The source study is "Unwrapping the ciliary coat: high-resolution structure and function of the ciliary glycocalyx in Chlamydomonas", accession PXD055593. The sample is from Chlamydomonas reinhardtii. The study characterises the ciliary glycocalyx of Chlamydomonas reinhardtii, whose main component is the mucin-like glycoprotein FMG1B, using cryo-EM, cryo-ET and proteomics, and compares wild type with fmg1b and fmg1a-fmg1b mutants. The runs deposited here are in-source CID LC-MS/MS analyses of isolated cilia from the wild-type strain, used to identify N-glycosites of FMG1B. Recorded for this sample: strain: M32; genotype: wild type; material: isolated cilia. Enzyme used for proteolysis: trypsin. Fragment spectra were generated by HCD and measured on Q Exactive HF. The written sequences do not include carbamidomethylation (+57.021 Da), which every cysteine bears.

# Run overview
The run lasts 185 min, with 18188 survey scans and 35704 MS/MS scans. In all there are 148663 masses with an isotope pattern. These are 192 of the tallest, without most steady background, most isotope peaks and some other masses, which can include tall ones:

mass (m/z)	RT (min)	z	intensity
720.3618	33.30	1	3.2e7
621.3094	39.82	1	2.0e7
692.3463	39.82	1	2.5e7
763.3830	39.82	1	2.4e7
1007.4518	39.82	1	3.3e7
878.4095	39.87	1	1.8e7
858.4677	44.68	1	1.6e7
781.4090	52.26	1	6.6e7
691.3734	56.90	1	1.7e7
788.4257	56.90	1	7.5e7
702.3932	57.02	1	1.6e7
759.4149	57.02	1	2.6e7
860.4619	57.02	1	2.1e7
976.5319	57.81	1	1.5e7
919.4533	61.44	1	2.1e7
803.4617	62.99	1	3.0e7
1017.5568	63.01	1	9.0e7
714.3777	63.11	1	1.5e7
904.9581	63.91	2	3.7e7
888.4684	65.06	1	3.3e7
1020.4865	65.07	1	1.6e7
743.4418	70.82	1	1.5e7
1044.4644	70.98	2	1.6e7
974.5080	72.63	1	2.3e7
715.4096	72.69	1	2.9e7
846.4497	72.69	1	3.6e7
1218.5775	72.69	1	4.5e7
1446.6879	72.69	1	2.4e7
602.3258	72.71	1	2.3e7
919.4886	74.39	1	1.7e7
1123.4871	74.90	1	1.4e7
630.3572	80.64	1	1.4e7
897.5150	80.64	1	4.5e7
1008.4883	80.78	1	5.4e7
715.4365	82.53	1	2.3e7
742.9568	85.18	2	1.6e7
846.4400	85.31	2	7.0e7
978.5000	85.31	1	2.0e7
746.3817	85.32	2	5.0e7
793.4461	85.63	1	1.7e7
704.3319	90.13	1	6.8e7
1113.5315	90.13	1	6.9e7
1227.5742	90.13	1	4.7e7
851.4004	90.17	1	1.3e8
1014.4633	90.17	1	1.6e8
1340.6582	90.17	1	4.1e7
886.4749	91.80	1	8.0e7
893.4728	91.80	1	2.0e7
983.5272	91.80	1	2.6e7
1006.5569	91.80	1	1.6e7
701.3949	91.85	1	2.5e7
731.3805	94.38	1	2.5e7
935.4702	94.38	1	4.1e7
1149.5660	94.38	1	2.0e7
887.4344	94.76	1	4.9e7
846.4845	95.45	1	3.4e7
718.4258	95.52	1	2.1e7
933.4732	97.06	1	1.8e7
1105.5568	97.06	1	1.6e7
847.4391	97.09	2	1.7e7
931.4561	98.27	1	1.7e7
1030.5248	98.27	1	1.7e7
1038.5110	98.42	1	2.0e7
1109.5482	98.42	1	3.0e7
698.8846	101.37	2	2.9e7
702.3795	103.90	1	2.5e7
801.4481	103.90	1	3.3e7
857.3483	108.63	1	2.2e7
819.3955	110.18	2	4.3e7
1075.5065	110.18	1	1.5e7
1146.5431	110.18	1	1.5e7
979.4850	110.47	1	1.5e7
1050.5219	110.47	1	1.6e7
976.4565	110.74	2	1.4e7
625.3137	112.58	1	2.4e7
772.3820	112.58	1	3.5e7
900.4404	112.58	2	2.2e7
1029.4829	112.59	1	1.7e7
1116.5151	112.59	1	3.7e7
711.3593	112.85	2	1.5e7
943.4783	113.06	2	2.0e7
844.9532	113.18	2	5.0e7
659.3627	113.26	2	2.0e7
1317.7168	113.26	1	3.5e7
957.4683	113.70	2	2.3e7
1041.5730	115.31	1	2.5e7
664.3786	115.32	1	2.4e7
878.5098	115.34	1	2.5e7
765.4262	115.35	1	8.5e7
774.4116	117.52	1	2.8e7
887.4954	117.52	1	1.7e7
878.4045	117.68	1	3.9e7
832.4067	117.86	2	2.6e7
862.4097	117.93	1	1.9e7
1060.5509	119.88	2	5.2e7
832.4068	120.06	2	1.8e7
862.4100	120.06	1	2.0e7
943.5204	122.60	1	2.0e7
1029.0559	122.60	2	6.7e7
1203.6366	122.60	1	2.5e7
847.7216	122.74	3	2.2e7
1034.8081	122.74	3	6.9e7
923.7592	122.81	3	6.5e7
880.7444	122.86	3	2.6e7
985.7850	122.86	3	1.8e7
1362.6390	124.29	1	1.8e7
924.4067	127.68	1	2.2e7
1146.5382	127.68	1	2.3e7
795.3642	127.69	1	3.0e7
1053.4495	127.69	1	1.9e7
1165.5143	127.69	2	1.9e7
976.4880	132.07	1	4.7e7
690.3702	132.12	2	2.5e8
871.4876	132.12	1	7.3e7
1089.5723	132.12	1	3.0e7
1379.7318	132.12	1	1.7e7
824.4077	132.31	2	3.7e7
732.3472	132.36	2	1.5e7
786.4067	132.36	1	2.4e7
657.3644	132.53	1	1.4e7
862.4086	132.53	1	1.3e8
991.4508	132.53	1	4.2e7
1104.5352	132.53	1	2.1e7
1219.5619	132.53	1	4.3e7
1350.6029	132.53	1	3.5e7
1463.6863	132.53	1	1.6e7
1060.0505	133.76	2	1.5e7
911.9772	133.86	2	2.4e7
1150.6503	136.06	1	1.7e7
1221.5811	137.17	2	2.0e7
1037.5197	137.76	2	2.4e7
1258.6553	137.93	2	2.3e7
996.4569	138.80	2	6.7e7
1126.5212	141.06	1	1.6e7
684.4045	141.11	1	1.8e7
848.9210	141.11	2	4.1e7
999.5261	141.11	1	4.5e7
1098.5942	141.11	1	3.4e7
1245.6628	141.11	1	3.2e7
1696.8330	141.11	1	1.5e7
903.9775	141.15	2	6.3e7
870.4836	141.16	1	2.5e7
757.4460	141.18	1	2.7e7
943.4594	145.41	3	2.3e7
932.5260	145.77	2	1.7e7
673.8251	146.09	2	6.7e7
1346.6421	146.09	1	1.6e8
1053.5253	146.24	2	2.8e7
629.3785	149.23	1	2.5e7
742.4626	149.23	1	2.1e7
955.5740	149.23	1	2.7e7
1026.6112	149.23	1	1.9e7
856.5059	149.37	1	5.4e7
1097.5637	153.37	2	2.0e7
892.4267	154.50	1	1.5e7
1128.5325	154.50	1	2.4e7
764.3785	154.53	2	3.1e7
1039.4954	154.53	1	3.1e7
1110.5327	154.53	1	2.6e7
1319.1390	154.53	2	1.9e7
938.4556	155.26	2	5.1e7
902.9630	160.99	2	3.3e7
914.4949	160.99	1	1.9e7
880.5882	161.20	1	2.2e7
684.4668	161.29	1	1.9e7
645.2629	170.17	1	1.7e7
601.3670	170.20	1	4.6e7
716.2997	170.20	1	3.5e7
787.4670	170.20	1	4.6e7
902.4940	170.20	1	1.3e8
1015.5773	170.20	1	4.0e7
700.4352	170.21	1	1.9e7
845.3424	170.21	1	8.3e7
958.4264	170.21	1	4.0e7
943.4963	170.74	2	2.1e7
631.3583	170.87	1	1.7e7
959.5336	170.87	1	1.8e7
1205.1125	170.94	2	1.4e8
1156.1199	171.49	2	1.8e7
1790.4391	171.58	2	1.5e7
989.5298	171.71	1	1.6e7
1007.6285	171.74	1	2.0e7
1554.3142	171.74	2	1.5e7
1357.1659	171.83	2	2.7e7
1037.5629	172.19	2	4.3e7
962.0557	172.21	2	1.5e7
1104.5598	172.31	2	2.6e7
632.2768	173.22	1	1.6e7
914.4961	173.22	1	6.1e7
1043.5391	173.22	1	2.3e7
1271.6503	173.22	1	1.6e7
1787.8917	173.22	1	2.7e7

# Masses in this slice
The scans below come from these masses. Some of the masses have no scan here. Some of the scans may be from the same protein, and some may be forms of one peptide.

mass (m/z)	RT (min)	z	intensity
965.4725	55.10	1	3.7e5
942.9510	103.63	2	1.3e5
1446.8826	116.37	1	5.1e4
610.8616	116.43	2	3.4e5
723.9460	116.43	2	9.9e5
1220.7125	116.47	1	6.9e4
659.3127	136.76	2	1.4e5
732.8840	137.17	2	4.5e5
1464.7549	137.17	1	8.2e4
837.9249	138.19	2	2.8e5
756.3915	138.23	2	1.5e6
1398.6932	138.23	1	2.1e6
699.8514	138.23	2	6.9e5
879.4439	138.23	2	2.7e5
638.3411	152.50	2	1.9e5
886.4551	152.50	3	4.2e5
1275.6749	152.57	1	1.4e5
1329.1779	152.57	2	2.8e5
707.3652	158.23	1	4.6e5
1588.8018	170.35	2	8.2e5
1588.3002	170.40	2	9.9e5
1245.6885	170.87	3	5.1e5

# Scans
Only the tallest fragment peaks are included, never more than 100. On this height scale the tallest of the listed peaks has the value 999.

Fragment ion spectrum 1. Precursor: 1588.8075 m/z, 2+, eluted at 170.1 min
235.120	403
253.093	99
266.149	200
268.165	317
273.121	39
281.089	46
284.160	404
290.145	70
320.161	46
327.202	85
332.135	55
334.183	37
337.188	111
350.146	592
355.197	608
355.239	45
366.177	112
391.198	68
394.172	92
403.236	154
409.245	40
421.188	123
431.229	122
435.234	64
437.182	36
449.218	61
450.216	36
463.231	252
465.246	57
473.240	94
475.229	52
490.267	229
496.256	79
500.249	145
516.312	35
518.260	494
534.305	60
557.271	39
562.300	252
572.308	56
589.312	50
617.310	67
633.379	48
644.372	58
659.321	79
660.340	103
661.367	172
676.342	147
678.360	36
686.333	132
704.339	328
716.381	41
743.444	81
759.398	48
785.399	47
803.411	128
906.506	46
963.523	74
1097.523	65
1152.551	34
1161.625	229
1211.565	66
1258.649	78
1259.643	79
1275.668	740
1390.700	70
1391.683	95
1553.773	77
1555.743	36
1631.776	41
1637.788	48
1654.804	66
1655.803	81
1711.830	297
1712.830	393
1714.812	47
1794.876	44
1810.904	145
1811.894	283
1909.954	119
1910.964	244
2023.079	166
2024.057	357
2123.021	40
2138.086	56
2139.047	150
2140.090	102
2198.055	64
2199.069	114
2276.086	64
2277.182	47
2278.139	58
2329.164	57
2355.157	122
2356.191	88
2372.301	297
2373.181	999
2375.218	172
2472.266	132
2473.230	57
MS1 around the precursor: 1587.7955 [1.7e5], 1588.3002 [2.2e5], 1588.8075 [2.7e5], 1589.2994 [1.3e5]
Rank 1: SPVAYWVPHDIVVGTYDNPTGYVQLIDR at M+2, probability 95%
Ions assigned: y2 at 290.145, y3 at 403.236, y4 at 516.312, y5 at 644.372, y6 at 743.444, y7 at 906.506, y8 at 963.523, y10 at 1161.625, y11 at 1275.668, y12 at 1390.700, y13 at 1553.773, y14 at 1654.804, y15 at 1711.830, y16 at 1810.904, y17 at 1909.954, y18 at 2023.079, y19 at 2138.086, b3 at 284.160, b4 at 355.197, b5 at 518.260, b6 at 704.339, b7 at 803.411, b10 at 1152.551, y2-NH3 at 273.121, y11-NH3 at 1258.649, y14-NH3 at 1637.788, y21-NH3 at 2355.157, b3-H2O at 266.149, b4-H2O at 337.188, b5-H2O at 500.249, b6-H2O at 686.333, b7-H2O at 785.399, b20-H2O 2+ at 1097.523, a4 at 327.202, a5 at 490.267, a6 at 676.342, PVA internal at 268.165, GYV internal at 320.161, PHD internal at 350.146, HDI internal at 366.177, YVQ internal at 391.198, AYW internal at 421.188, PVAY internal at 431.229, YWV internal at 449.218, PHDI internal at 463.231, HDIV internal at 465.246, PHDIV internal at 562.300, PVAYW internal at 617.310, PHDIVV internal at 661.367, PVAYWV internal at 716.381, y11-NH3 13C at 1259.643, y14 13C at 1655.803, y15 13C at 1712.830, y16 13C at 1811.894, y17 13C at 1910.964

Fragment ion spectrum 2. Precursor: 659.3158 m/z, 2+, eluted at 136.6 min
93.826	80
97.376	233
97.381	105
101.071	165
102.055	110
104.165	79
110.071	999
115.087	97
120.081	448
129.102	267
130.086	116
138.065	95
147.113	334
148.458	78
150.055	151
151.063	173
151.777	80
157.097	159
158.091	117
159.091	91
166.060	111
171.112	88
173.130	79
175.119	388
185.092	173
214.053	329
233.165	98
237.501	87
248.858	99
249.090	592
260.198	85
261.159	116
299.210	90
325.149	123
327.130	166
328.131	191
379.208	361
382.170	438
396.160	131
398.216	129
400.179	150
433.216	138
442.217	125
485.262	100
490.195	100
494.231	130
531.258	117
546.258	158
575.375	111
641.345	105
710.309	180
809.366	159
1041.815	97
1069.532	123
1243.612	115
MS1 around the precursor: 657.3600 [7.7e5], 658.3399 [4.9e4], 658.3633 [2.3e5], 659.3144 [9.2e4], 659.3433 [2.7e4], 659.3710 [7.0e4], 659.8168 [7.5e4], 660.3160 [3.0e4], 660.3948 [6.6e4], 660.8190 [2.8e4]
Rank 1: TM(+15.99)FLVTDDGFR, probability 99%
Ions assigned: y1 at 175.119, y3 at 379.208, y4 at 494.231, y6 at 710.309, y7 at 809.366, y9 at 1069.532, b2 at 249.090, b3 at 396.160, y1-NH3 at 158.091, b2-CH4SO at 185.092, F immonium at 120.081

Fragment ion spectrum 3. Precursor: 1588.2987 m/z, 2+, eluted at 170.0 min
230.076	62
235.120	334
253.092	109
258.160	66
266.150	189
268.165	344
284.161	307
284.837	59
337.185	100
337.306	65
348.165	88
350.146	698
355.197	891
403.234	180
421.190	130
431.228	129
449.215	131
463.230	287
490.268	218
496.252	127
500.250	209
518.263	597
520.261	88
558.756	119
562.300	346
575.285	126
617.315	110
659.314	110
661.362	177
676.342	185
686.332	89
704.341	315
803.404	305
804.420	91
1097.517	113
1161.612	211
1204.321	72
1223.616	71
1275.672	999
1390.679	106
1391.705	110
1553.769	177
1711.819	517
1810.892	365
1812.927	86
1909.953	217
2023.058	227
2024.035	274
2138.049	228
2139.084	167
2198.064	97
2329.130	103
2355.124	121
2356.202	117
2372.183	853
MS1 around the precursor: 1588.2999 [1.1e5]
Rank 1: SPVAYWVPHDIVVGTYDNPTGYVQLIDR at M+1, probability 99%
Ions assigned: y3 at 403.234, y10 at 1161.612, y11 at 1275.672, y12 at 1390.679, y13 at 1553.769, y15 at 1711.819, y16 at 1810.892, y17 at 1909.953, y18 at 2023.058, y19 at 2138.049, y21 at 2372.183, b3 at 284.161, b4 at 355.197, b5 at 518.263, b6 at 704.341, b7 at 803.404, y21-NH3 at 2355.124, b3-H2O at 266.150, b4-H2O at 337.185, b5-H2O at 500.250, b6-H2O at 686.332, b20-H2O 2+ at 1097.517, a5 at 490.268, a6 at 676.342, DN internal at 230.076, PH internal at 235.120, HD internal at 253.092, PVA internal at 268.165, PHD internal at 350.146, AYW internal at 421.190, PVAY internal at 431.228, YWV internal at 449.215, PHDI internal at 463.230, PHDIV internal at 562.300, PHDIVV internal at 661.362

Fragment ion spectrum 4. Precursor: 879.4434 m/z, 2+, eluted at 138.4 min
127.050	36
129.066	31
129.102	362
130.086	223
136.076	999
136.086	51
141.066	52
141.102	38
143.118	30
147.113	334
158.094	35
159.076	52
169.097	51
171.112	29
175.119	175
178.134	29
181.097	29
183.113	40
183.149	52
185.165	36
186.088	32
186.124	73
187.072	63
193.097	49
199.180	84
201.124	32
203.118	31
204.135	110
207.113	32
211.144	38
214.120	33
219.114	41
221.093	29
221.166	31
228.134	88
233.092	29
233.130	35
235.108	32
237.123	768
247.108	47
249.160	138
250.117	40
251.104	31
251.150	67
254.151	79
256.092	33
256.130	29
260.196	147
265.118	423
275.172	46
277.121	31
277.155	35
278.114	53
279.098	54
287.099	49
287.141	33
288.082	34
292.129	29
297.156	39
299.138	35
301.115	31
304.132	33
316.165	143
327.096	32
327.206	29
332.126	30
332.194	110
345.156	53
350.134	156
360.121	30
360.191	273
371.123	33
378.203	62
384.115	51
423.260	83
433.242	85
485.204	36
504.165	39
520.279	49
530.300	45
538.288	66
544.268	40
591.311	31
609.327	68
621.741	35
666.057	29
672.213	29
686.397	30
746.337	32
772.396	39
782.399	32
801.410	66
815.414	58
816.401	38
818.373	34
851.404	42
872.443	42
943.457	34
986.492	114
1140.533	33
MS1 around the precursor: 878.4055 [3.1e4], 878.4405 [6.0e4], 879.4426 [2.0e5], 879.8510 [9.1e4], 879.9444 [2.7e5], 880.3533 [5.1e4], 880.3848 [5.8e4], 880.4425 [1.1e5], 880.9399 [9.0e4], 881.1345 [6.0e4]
Rank 1: unidentified

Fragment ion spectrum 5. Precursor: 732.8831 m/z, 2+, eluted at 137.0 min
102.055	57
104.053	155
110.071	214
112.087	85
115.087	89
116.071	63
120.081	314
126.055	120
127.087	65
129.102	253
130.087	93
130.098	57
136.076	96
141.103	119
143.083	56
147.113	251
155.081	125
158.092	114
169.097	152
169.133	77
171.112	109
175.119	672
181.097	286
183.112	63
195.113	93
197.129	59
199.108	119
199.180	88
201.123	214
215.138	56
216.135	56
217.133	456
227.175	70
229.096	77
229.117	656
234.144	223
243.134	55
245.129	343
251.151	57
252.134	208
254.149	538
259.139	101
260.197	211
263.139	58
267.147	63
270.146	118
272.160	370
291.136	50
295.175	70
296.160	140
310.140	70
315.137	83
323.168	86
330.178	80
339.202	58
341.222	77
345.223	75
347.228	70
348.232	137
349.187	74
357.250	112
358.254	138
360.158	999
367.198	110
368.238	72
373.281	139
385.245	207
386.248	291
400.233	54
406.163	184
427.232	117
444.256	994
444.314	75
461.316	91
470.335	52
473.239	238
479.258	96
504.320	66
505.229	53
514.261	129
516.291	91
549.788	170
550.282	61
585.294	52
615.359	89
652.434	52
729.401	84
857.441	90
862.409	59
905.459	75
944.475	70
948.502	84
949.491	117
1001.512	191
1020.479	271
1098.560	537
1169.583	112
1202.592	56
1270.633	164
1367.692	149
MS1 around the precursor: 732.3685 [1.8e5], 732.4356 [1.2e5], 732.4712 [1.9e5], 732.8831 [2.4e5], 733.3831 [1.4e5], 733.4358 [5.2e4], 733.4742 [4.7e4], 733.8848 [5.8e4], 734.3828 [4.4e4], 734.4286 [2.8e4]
Rank 1: PPTAPGSQNVGNAVR, probability 99%
Ions assigned: y1 at 175.119, y3 at 345.223, y5 at 516.291, y6 at 615.359, y7 at 729.401, y9 at 944.475, y10 at 1001.512, y11 at 1098.560, y11 2+ at 549.788, y12 at 1169.583, y12 2+ at 585.294, y13 at 1270.633, y14 at 1367.692, b2 at 195.113, b3 at 296.160, b4 at 367.198, b10 at 949.491, y1-NH3 at 158.092, b4-H2O at 349.187, a4 at 339.202, R-NH3 immonium at 112.087

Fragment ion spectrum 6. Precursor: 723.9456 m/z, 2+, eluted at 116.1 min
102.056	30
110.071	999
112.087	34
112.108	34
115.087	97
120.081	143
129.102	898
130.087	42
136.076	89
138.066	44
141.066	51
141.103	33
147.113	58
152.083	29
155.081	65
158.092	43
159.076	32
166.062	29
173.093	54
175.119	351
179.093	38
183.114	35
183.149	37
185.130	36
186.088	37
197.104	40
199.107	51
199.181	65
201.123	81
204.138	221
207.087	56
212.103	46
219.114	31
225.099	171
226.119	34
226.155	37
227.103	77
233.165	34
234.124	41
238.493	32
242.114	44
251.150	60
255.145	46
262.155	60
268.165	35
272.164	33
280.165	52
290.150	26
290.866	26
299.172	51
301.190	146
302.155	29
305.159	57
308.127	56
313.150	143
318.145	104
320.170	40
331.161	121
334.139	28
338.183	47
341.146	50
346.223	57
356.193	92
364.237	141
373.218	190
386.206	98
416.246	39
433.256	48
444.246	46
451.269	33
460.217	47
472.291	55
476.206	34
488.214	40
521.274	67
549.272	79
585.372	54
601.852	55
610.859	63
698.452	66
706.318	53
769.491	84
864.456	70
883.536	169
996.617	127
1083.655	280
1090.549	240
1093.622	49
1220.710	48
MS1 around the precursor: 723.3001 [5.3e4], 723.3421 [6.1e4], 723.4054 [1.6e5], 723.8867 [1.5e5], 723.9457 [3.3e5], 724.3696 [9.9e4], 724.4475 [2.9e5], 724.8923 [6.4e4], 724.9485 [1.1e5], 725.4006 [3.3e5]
Rank 1: ILHSINALLVPTR, probability 99%
Ions assigned: y1 at 175.119, y3 at 373.218, y4 at 472.291, y5 at 585.372, y6 at 698.452, y7 at 769.491, y8 at 883.536, y9 at 996.617, y10 at 1083.655, y11 at 1220.710, y11 2+ at 610.859, b3 at 364.237, b4 at 451.269, y1-NH3 at 158.092, y3-NH3 at 356.193, y11-H2O 2+ at 601.852, b3-H2O at 346.223, b4-H2O at 433.256, a2 at 199.181, INA internal at 299.172, LHS-H2O internal at 320.170, LHS internal at 338.183, SINA internal at 386.206, H immonium at 110.071, R-NH3 immonium at 112.087

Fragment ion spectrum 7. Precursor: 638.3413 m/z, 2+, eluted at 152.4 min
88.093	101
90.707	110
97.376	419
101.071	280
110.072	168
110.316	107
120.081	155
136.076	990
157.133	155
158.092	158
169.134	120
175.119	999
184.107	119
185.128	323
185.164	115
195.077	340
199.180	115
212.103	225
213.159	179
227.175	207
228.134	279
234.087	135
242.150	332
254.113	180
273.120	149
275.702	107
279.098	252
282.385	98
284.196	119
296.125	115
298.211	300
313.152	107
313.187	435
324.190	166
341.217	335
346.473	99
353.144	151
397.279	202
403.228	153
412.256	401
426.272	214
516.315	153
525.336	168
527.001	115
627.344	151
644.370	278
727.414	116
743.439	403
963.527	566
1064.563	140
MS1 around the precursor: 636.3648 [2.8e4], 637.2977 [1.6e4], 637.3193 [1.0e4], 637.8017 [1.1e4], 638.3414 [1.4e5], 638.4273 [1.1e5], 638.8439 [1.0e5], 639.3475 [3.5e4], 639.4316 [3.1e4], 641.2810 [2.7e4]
Rank 1: NPTGYVQLIDR, probability 99%
Ions assigned: y1 at 175.119, y3 at 403.228, y4 at 516.315, y5 at 644.370, y6 at 743.439, y8 at 963.527, y9 at 1064.563, b2 at 212.103, b3 at 313.152, y1-NH3 at 158.092, y2-NH3 at 273.120, y5-NH3 at 627.344, b2-NH3 at 195.077, b3-NH3 at 296.125, b4-NH3 at 353.144, a2 at 184.107, LI-CO internal at 199.180, LI internal at 227.175, VQ internal at 228.134, QL internal at 242.150, VQL internal at 341.217, Q immonium at 101.071, Y immonium at 136.076

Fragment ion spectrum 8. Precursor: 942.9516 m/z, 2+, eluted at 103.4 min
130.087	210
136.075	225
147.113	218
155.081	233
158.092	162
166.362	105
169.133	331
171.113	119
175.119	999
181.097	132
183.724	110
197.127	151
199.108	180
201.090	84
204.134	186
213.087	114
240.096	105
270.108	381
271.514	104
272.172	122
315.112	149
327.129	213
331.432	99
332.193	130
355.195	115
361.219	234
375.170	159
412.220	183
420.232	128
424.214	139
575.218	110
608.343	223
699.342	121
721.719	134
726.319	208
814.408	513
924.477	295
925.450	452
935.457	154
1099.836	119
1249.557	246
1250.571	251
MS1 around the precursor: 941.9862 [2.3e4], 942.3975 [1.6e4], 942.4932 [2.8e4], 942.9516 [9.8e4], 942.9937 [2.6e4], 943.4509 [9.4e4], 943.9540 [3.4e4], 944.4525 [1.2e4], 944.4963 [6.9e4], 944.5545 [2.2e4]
Rank 1: PVGPDGLPGCPYNTQAGGK, probability 85%; something else, probability 15%
Ions assigned: y1 at 147.113, y2 at 204.134, y4 at 332.193, y9 at 935.457, y12 at 1249.557, b2 at 197.127, y1-NH3 at 130.087, a2 at 169.133, GPD internal at 270.108, PGC internal at 315.112, GPDG internal at 327.129, Y immonium at 136.075, y12 13C at 1250.571

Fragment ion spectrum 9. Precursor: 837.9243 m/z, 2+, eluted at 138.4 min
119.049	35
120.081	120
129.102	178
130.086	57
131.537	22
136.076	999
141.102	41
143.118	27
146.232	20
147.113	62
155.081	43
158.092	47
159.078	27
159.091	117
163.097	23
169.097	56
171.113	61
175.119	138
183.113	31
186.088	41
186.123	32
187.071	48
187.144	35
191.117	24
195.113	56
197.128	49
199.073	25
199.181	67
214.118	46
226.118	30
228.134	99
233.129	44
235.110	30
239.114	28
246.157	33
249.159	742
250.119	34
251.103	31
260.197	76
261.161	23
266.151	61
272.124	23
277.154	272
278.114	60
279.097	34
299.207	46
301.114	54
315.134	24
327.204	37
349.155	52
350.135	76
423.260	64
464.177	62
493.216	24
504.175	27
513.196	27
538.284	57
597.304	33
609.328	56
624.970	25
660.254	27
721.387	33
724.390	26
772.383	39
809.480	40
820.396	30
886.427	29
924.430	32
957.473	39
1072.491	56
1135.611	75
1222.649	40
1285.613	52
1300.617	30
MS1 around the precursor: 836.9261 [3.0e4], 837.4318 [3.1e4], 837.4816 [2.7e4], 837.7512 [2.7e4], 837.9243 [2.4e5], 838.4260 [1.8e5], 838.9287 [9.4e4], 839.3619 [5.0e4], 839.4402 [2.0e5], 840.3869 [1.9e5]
Rank 1: YLIGGVDANYADYIK, probability 99%
Ions assigned: y1 at 147.113, y2 at 260.197, y3 at 423.260, y4 at 538.284, y5 at 609.328, y6 at 772.383, y7 at 886.427, y8 at 957.473, y9 at 1072.491, y12 at 1285.613, b2 at 277.154, y1-H2O at 129.102, y1-NH3 at 130.086, a2 at 249.159, IG-CO internal at 143.118, AN-CO internal at 158.092, DA-CO internal at 159.078, IG internal at 171.113, AN internal at 186.088, DA internal at 187.071, GGV internal at 214.118, IGG internal at 228.134, NY-CO internal at 250.119, DY-CO internal at 251.103, GVD internal at 272.124, NY internal at 278.114, DY internal at 279.097, DAN internal at 301.114, IGGV internal at 327.204, YAD internal at 350.135, DANY internal at 464.177, YADY internal at 513.196, Y immonium at 136.076

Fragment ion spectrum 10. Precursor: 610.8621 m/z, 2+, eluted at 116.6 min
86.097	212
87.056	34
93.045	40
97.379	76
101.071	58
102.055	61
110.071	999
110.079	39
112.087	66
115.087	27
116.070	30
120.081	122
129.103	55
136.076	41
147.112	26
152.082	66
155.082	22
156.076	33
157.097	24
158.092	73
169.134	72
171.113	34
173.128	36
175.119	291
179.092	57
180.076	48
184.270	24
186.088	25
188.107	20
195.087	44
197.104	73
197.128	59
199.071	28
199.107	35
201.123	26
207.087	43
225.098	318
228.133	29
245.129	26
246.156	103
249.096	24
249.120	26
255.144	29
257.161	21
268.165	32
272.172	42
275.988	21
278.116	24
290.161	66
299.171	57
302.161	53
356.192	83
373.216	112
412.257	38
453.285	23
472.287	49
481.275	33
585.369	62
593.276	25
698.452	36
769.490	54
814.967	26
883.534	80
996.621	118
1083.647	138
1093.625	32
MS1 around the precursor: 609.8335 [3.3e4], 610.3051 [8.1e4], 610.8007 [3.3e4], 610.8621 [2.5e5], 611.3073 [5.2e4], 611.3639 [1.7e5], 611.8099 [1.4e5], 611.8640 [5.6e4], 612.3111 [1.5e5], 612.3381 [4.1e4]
Relative to scan 6, this peptide measures about 226.17 Da lighter. The two peak together, so the shorter may have broken off the longer in the ion source. Recurring here: that scan's y3, y4, y5, y6, y7, y8, y9 and y10. Shifted by that mass: scan 6's b4 to 225.098 (b2 here).
Rank 1: HSINALLVPTR, probability 98%
Ions assigned: y1 at 175.119, y3 at 373.216, y4 at 472.287, y5 at 585.369, y6 at 698.452, y7 at 769.490, y8 at 883.534, y9 at 996.621, y10 at 1083.647, b2 at 225.098, y1-NH3 at 158.092, y3-NH3 at 356.192, b2-H2O at 207.087, a2 at 197.104, VP-CO internal at 169.134, PT-CO internal at 171.113, SI-CO internal at 173.128, NA internal at 186.088, VP internal at 197.128, PT internal at 199.107, SI internal at 201.123, IN internal at 228.133, INA internal at 299.171, INAL internal at 412.257, L/I immonium at 86.097, N immonium at 87.056, H immonium at 110.071, R-NH3 immonium at 112.087

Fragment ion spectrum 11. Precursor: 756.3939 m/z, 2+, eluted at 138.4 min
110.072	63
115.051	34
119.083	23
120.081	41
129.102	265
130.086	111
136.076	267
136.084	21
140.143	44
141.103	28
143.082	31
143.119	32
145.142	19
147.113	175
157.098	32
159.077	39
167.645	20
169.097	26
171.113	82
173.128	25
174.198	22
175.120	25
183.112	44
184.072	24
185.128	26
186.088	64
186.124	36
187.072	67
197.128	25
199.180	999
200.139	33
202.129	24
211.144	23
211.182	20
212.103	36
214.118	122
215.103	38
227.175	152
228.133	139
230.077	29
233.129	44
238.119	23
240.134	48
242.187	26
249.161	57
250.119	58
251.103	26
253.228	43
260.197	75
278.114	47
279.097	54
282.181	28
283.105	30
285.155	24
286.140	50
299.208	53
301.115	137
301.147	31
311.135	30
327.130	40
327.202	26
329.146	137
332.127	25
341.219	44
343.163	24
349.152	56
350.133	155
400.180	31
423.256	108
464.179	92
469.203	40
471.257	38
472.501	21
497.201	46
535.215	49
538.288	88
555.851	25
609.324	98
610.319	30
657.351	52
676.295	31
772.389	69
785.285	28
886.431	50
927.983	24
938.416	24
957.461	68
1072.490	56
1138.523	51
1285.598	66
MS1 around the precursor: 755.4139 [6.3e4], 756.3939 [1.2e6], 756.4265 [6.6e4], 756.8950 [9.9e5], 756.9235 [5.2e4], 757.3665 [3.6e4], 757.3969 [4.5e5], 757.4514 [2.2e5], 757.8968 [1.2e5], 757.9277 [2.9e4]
Against scan 9, the neutral mass is about 163.06 Da lighter. Recurring here: scan 9's y3, y4, y5, y6, y7, y8, y9 and y12.
Rank 1: LIGGVDANYADYIK, probability 99%
Ions assigned: y1 at 147.113, y2 at 260.197, y3 at 423.256, y4 at 538.288, y5 at 609.324, y6 at 772.389, y7 at 886.431, y8 at 957.461, y9 at 1072.490, y12 at 1285.598, b2 at 227.175, b4 at 341.219, y1-H2O at 129.102, y1-NH3 at 130.086, y2-H2O at 242.187, a2 at 199.180, GG internal at 115.051, IG-CO internal at 143.119, GV internal at 157.098, DA-CO internal at 159.077, IG internal at 171.113, AN internal at 186.088, DA internal at 187.072, GGV internal at 214.118, VD internal at 215.103, IGG internal at 228.133, NY-CO internal at 250.119, DY-CO internal at 251.103, NY internal at 278.114, DY internal at 279.097, VDA internal at 286.140, DAN internal at 301.115, IGGV internal at 327.202, GGVD internal at 329.146, GVDA internal at 343.163, ANY internal at 349.152, YAD internal at 350.133, VDAN internal at 400.180, DANY internal at 464.179, Y immonium at 136.076

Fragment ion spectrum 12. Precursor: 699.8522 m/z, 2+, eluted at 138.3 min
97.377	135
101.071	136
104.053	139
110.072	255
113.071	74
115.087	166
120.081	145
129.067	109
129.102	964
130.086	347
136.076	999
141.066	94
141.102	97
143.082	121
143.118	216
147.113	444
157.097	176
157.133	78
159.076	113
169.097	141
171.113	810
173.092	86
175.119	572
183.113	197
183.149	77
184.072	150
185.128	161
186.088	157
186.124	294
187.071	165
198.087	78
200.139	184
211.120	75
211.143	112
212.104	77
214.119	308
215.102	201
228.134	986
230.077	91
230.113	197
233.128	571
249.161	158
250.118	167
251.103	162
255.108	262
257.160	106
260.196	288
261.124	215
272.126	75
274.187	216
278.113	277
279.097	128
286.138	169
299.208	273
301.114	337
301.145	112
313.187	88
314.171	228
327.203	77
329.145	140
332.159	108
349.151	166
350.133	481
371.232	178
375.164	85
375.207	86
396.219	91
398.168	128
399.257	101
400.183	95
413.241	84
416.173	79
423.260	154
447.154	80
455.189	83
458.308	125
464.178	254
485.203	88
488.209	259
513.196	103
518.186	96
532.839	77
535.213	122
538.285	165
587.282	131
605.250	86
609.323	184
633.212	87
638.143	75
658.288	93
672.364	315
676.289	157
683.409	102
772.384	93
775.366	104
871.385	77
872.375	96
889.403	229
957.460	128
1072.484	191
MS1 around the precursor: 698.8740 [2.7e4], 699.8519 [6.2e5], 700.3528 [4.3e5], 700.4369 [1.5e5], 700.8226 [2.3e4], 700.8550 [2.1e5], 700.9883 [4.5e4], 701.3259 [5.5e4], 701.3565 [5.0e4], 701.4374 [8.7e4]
Compared with scan 11, this peptide measures about 113.08 Da lighter. The two peak together, so the shorter may have broken off the longer in the ion source. Shared peaks include scan 11's y1, y2, y3, y4, y5, y6, y8 and y9. Shifted by that mass: scan 11's b4 to 228.134 (b3 here).
Rank 1: IGGVDANYADYIK, probability 99%
Ions assigned: y1 at 147.113, y2 at 260.196, y3 at 423.260, y4 at 538.285, y5 at 609.323, y6 at 772.384, y8 at 957.460, y9 at 1072.484, b2 at 171.113, b3 at 228.134, b4 at 327.203, y1-H2O at 129.102, y1-NH3 at 130.086, a2 at 143.118, a3 at 200.139, a4 at 299.208, GGV internal at 214.119, VDA internal at 286.138, DAN internal at 301.114, GGVD internal at 329.145, ANY internal at 349.151, YAD internal at 350.133, VDAN internal at 400.183, DANY internal at 464.178, YADY internal at 513.196, Y immonium at 136.076

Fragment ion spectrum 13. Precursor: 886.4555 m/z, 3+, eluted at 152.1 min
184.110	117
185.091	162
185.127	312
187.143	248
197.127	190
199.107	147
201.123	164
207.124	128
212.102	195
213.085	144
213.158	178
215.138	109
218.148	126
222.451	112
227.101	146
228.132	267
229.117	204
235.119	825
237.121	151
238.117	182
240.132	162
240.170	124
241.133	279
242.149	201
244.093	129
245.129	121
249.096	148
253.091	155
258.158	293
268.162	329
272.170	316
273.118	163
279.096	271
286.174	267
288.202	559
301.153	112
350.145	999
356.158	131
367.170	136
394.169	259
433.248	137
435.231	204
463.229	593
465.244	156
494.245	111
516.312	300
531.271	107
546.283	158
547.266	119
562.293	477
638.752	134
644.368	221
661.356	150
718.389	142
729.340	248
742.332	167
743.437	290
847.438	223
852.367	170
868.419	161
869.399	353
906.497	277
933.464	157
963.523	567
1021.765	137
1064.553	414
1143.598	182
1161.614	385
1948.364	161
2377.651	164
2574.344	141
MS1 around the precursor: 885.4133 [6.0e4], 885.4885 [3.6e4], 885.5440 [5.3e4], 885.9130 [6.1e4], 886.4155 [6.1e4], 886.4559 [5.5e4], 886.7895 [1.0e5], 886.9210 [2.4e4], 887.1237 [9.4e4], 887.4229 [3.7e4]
Relative to scan 7, this peptide measures about 1381.68 Da heavier. The two peak together, so the shorter may have broken off the longer in the ion source. The peaks in common include that scan's y4, y5, y6, y8 and y9.
Rank 1: WVPHDIVVGTYDNPTGYVQLIDR, probability 90%
Ions assigned: y4 at 516.312, y5 at 644.368, y6 at 743.437, y7 at 906.497, y8 at 963.523, y9 at 1064.553, y10 at 1161.614, b7 at 847.438, y2-NH3 at 273.118, y10-H2O at 1143.598, a2 at 258.158, PHD internal at 350.145, PHDI internal at 463.229, HDIV internal at 465.244, PHDIV internal at 562.293

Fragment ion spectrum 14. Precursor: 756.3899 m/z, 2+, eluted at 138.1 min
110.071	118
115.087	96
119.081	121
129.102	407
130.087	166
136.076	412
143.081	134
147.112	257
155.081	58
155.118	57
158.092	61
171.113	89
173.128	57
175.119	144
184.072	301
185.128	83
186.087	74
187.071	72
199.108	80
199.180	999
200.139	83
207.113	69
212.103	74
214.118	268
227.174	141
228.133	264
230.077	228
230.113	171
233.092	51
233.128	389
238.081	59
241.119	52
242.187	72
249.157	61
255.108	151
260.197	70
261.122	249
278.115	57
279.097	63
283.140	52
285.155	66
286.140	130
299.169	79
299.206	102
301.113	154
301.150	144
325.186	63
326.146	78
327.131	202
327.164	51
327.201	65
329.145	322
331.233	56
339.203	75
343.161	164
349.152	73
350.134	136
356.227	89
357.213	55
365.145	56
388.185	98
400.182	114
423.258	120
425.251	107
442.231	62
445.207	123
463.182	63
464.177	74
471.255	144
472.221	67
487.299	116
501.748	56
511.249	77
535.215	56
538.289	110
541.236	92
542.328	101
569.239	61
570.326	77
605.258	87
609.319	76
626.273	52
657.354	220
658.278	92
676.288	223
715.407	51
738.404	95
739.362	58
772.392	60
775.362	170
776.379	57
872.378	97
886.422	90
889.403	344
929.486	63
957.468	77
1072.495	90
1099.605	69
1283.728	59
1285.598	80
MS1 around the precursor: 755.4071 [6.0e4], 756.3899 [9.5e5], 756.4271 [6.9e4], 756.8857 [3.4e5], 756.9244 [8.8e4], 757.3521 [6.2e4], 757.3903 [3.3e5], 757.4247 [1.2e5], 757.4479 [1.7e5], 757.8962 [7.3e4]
Same precursor as scan 11 and at about the same time. The peaks in common include that scan's y3, y4, y5, y6, y7, y8, y9 and y12.
Rank 1: LIGGVDANYADYIK, probability 99%
Ions assigned: y1 at 147.112, y2 at 260.197, y3 at 423.258, y4 at 538.289, y5 at 609.319, y6 at 772.392, y7 at 886.422, y8 at 957.468, y9 at 1072.495, y12 at 1285.598, b2 at 227.174, y1-H2O at 129.102, y1-NH3 at 130.087, y2-H2O at 242.187, a2 at 199.180, GGV internal at 214.118, IGG internal at 228.133, VDA internal at 286.140, DAN internal at 301.113, IGGV internal at 327.201, GGVD internal at 329.145, GVDA internal at 343.161, ANY internal at 349.152, YAD internal at 350.134, VDAN internal at 400.182, DANY internal at 464.177, Y immonium at 136.076

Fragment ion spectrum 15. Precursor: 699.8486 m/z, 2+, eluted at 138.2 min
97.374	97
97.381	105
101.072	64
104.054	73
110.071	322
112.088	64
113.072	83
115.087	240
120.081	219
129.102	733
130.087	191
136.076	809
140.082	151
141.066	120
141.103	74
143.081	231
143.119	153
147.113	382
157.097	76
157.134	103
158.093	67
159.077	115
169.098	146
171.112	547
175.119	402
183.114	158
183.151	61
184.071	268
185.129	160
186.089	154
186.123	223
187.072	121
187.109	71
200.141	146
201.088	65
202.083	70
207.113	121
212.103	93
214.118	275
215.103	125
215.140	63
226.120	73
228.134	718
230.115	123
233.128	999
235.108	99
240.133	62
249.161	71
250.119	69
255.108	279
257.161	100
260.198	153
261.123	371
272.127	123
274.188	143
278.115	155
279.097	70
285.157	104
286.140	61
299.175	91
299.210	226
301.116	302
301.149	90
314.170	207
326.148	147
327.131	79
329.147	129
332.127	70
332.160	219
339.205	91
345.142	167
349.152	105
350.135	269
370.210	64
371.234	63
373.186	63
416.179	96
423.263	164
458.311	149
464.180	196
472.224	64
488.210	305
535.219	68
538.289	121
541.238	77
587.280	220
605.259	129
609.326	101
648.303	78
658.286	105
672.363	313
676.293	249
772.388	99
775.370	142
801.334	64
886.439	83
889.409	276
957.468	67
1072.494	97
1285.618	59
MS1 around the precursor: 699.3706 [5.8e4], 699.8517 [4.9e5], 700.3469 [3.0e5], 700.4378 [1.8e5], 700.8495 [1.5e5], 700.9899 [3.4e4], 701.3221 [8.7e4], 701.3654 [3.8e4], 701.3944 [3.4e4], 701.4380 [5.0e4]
Same precursor as scan 12 and at about the same time. Shared peaks include that scan's y1, y2, y3, y4, y5, y6, y8 and y9.
Rank 1: IGGVDANYADYIK, probability 99%
Ions assigned: y1 at 147.113, y2 at 260.198, y3 at 423.263, y4 at 538.289, y5 at 609.326, y6 at 772.388, y7 at 886.439, y8 at 957.468, y9 at 1072.494, y12 at 1285.618, b2 at 171.112, b3 at 228.134, y1-H2O at 129.102, y1-NH3 at 130.087, a2 at 143.119, a3 at 200.141, GGV internal at 214.118, GVD internal at 272.127, VDA internal at 286.140, DAN internal at 301.116, GGVD internal at 329.147, ANY internal at 349.152, YAD internal at 350.135, DANY internal at 464.180, Y immonium at 136.076

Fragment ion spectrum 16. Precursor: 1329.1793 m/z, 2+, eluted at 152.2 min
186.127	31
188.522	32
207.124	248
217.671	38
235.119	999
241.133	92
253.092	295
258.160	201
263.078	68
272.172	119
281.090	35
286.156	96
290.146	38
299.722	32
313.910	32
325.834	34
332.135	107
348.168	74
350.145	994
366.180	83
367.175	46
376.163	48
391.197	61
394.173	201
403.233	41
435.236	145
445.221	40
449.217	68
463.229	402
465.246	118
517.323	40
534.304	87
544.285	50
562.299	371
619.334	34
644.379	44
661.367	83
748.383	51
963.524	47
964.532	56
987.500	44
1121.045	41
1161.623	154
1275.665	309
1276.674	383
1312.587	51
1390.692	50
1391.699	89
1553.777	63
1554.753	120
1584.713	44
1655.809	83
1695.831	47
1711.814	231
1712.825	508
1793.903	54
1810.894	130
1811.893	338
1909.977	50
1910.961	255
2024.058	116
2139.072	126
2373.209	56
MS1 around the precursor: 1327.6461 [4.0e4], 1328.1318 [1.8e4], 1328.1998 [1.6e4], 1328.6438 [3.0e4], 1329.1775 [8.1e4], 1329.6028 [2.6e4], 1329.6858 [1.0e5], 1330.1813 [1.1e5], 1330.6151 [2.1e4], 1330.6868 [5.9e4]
The same neutral mass as scan 13, in a different charge state and at about the same time. Recurring here: that scan's y5, y8 and y10.
Rank 1: WVPHDIVVGTYDNPTGYVQLIDR, probability 99%
Ions assigned: y2 at 290.146, y3 at 403.233, y5 at 644.379, y8 at 963.524, y10 at 1161.623, y11 at 1275.665, y12 at 1390.692, y13 at 1553.777, y15 at 1711.814, y16 at 1810.894, y17 at 1909.977, b2 at 286.156, b6 at 748.383, y16-NH3 at 1793.903, a2 at 258.160, y8 13C at 964.532, y11 13C at 1276.674

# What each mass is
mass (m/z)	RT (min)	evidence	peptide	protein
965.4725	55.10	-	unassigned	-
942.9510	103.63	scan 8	PVGPDGLPGCPYNTQAGGK	FAS1 domain-containing protein (A0A2K3DDA0)
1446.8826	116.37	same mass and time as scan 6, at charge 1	ILHSINALLVPTR	FAS1 domain-containing protein (A0A2K3DDA0)
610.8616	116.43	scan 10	HSINALLVPTR	FAS1 domain-containing protein (A0A2K3DDA0)
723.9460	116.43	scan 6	ILHSINALLVPTR	FAS1 domain-containing protein (A0A2K3DDA0)
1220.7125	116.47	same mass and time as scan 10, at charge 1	HSINALLVPTR	FAS1 domain-containing protein (A0A2K3DDA0)
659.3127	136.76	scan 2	TM(+15.99)FLVTDDGFR	FAS1 domain-containing protein (A0A2K3DDA0)
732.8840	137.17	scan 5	PPTAPGSQNVGNAVR	FAS1 domain-containing protein (A0A2K3DDA0)
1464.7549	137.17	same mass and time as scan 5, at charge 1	PPTAPGSQNVGNAVR	FAS1 domain-containing protein (A0A2K3DDA0)
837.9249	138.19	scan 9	YLIGGVDANYADYIK	FAS1 domain-containing protein (A0A2K3DDA0)
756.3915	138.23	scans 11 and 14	LIGGVDANYADYIK	FAS1 domain-containing protein (A0A2K3DDA0)
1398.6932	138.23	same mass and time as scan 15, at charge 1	IGGVDANYADYIK	FAS1 domain-containing protein (A0A2K3DDA0)
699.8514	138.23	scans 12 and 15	IGGVDANYADYIK	FAS1 domain-containing protein (A0A2K3DDA0)
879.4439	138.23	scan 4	unassigned	-
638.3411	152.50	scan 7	NPTGYVQLIDR	FAS1 domain-containing protein (A0A2K3DDA0)
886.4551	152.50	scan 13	WVPHDIVVGTYDNPTGYVQLIDR	FAS1 domain-containing protein (A0A2K3DDA0)
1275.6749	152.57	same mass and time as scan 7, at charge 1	NPTGYVQLIDR	FAS1 domain-containing protein (A0A2K3DDA0)
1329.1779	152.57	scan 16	WVPHDIVVGTYDNPTGYVQLIDR	FAS1 domain-containing protein (A0A2K3DDA0)
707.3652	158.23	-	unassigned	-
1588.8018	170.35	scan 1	SPVAYWVPHDIVVGTYDNPTGYVQLIDR at M+2	FAS1 domain-containing protein (A0A2K3DDA0)
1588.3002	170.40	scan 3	SPVAYWVPHDIVVGTYDNPTGYVQLIDR at M+1	FAS1 domain-containing protein (A0A2K3DDA0)
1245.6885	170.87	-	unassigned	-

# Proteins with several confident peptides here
- Scans 1, 2, 3, 5, 6, 7, 8, 9, 10, 11, 12, 13, 14, 15 and 16: 11 peptides of FAS1 domain-containing protein (CHLRE_09g394200v5, A0A2K3DDA0). These scans cover residues 65-75, 132-150, 171-185, 201-213, 694-708 and 820-847 of its 1496 residues.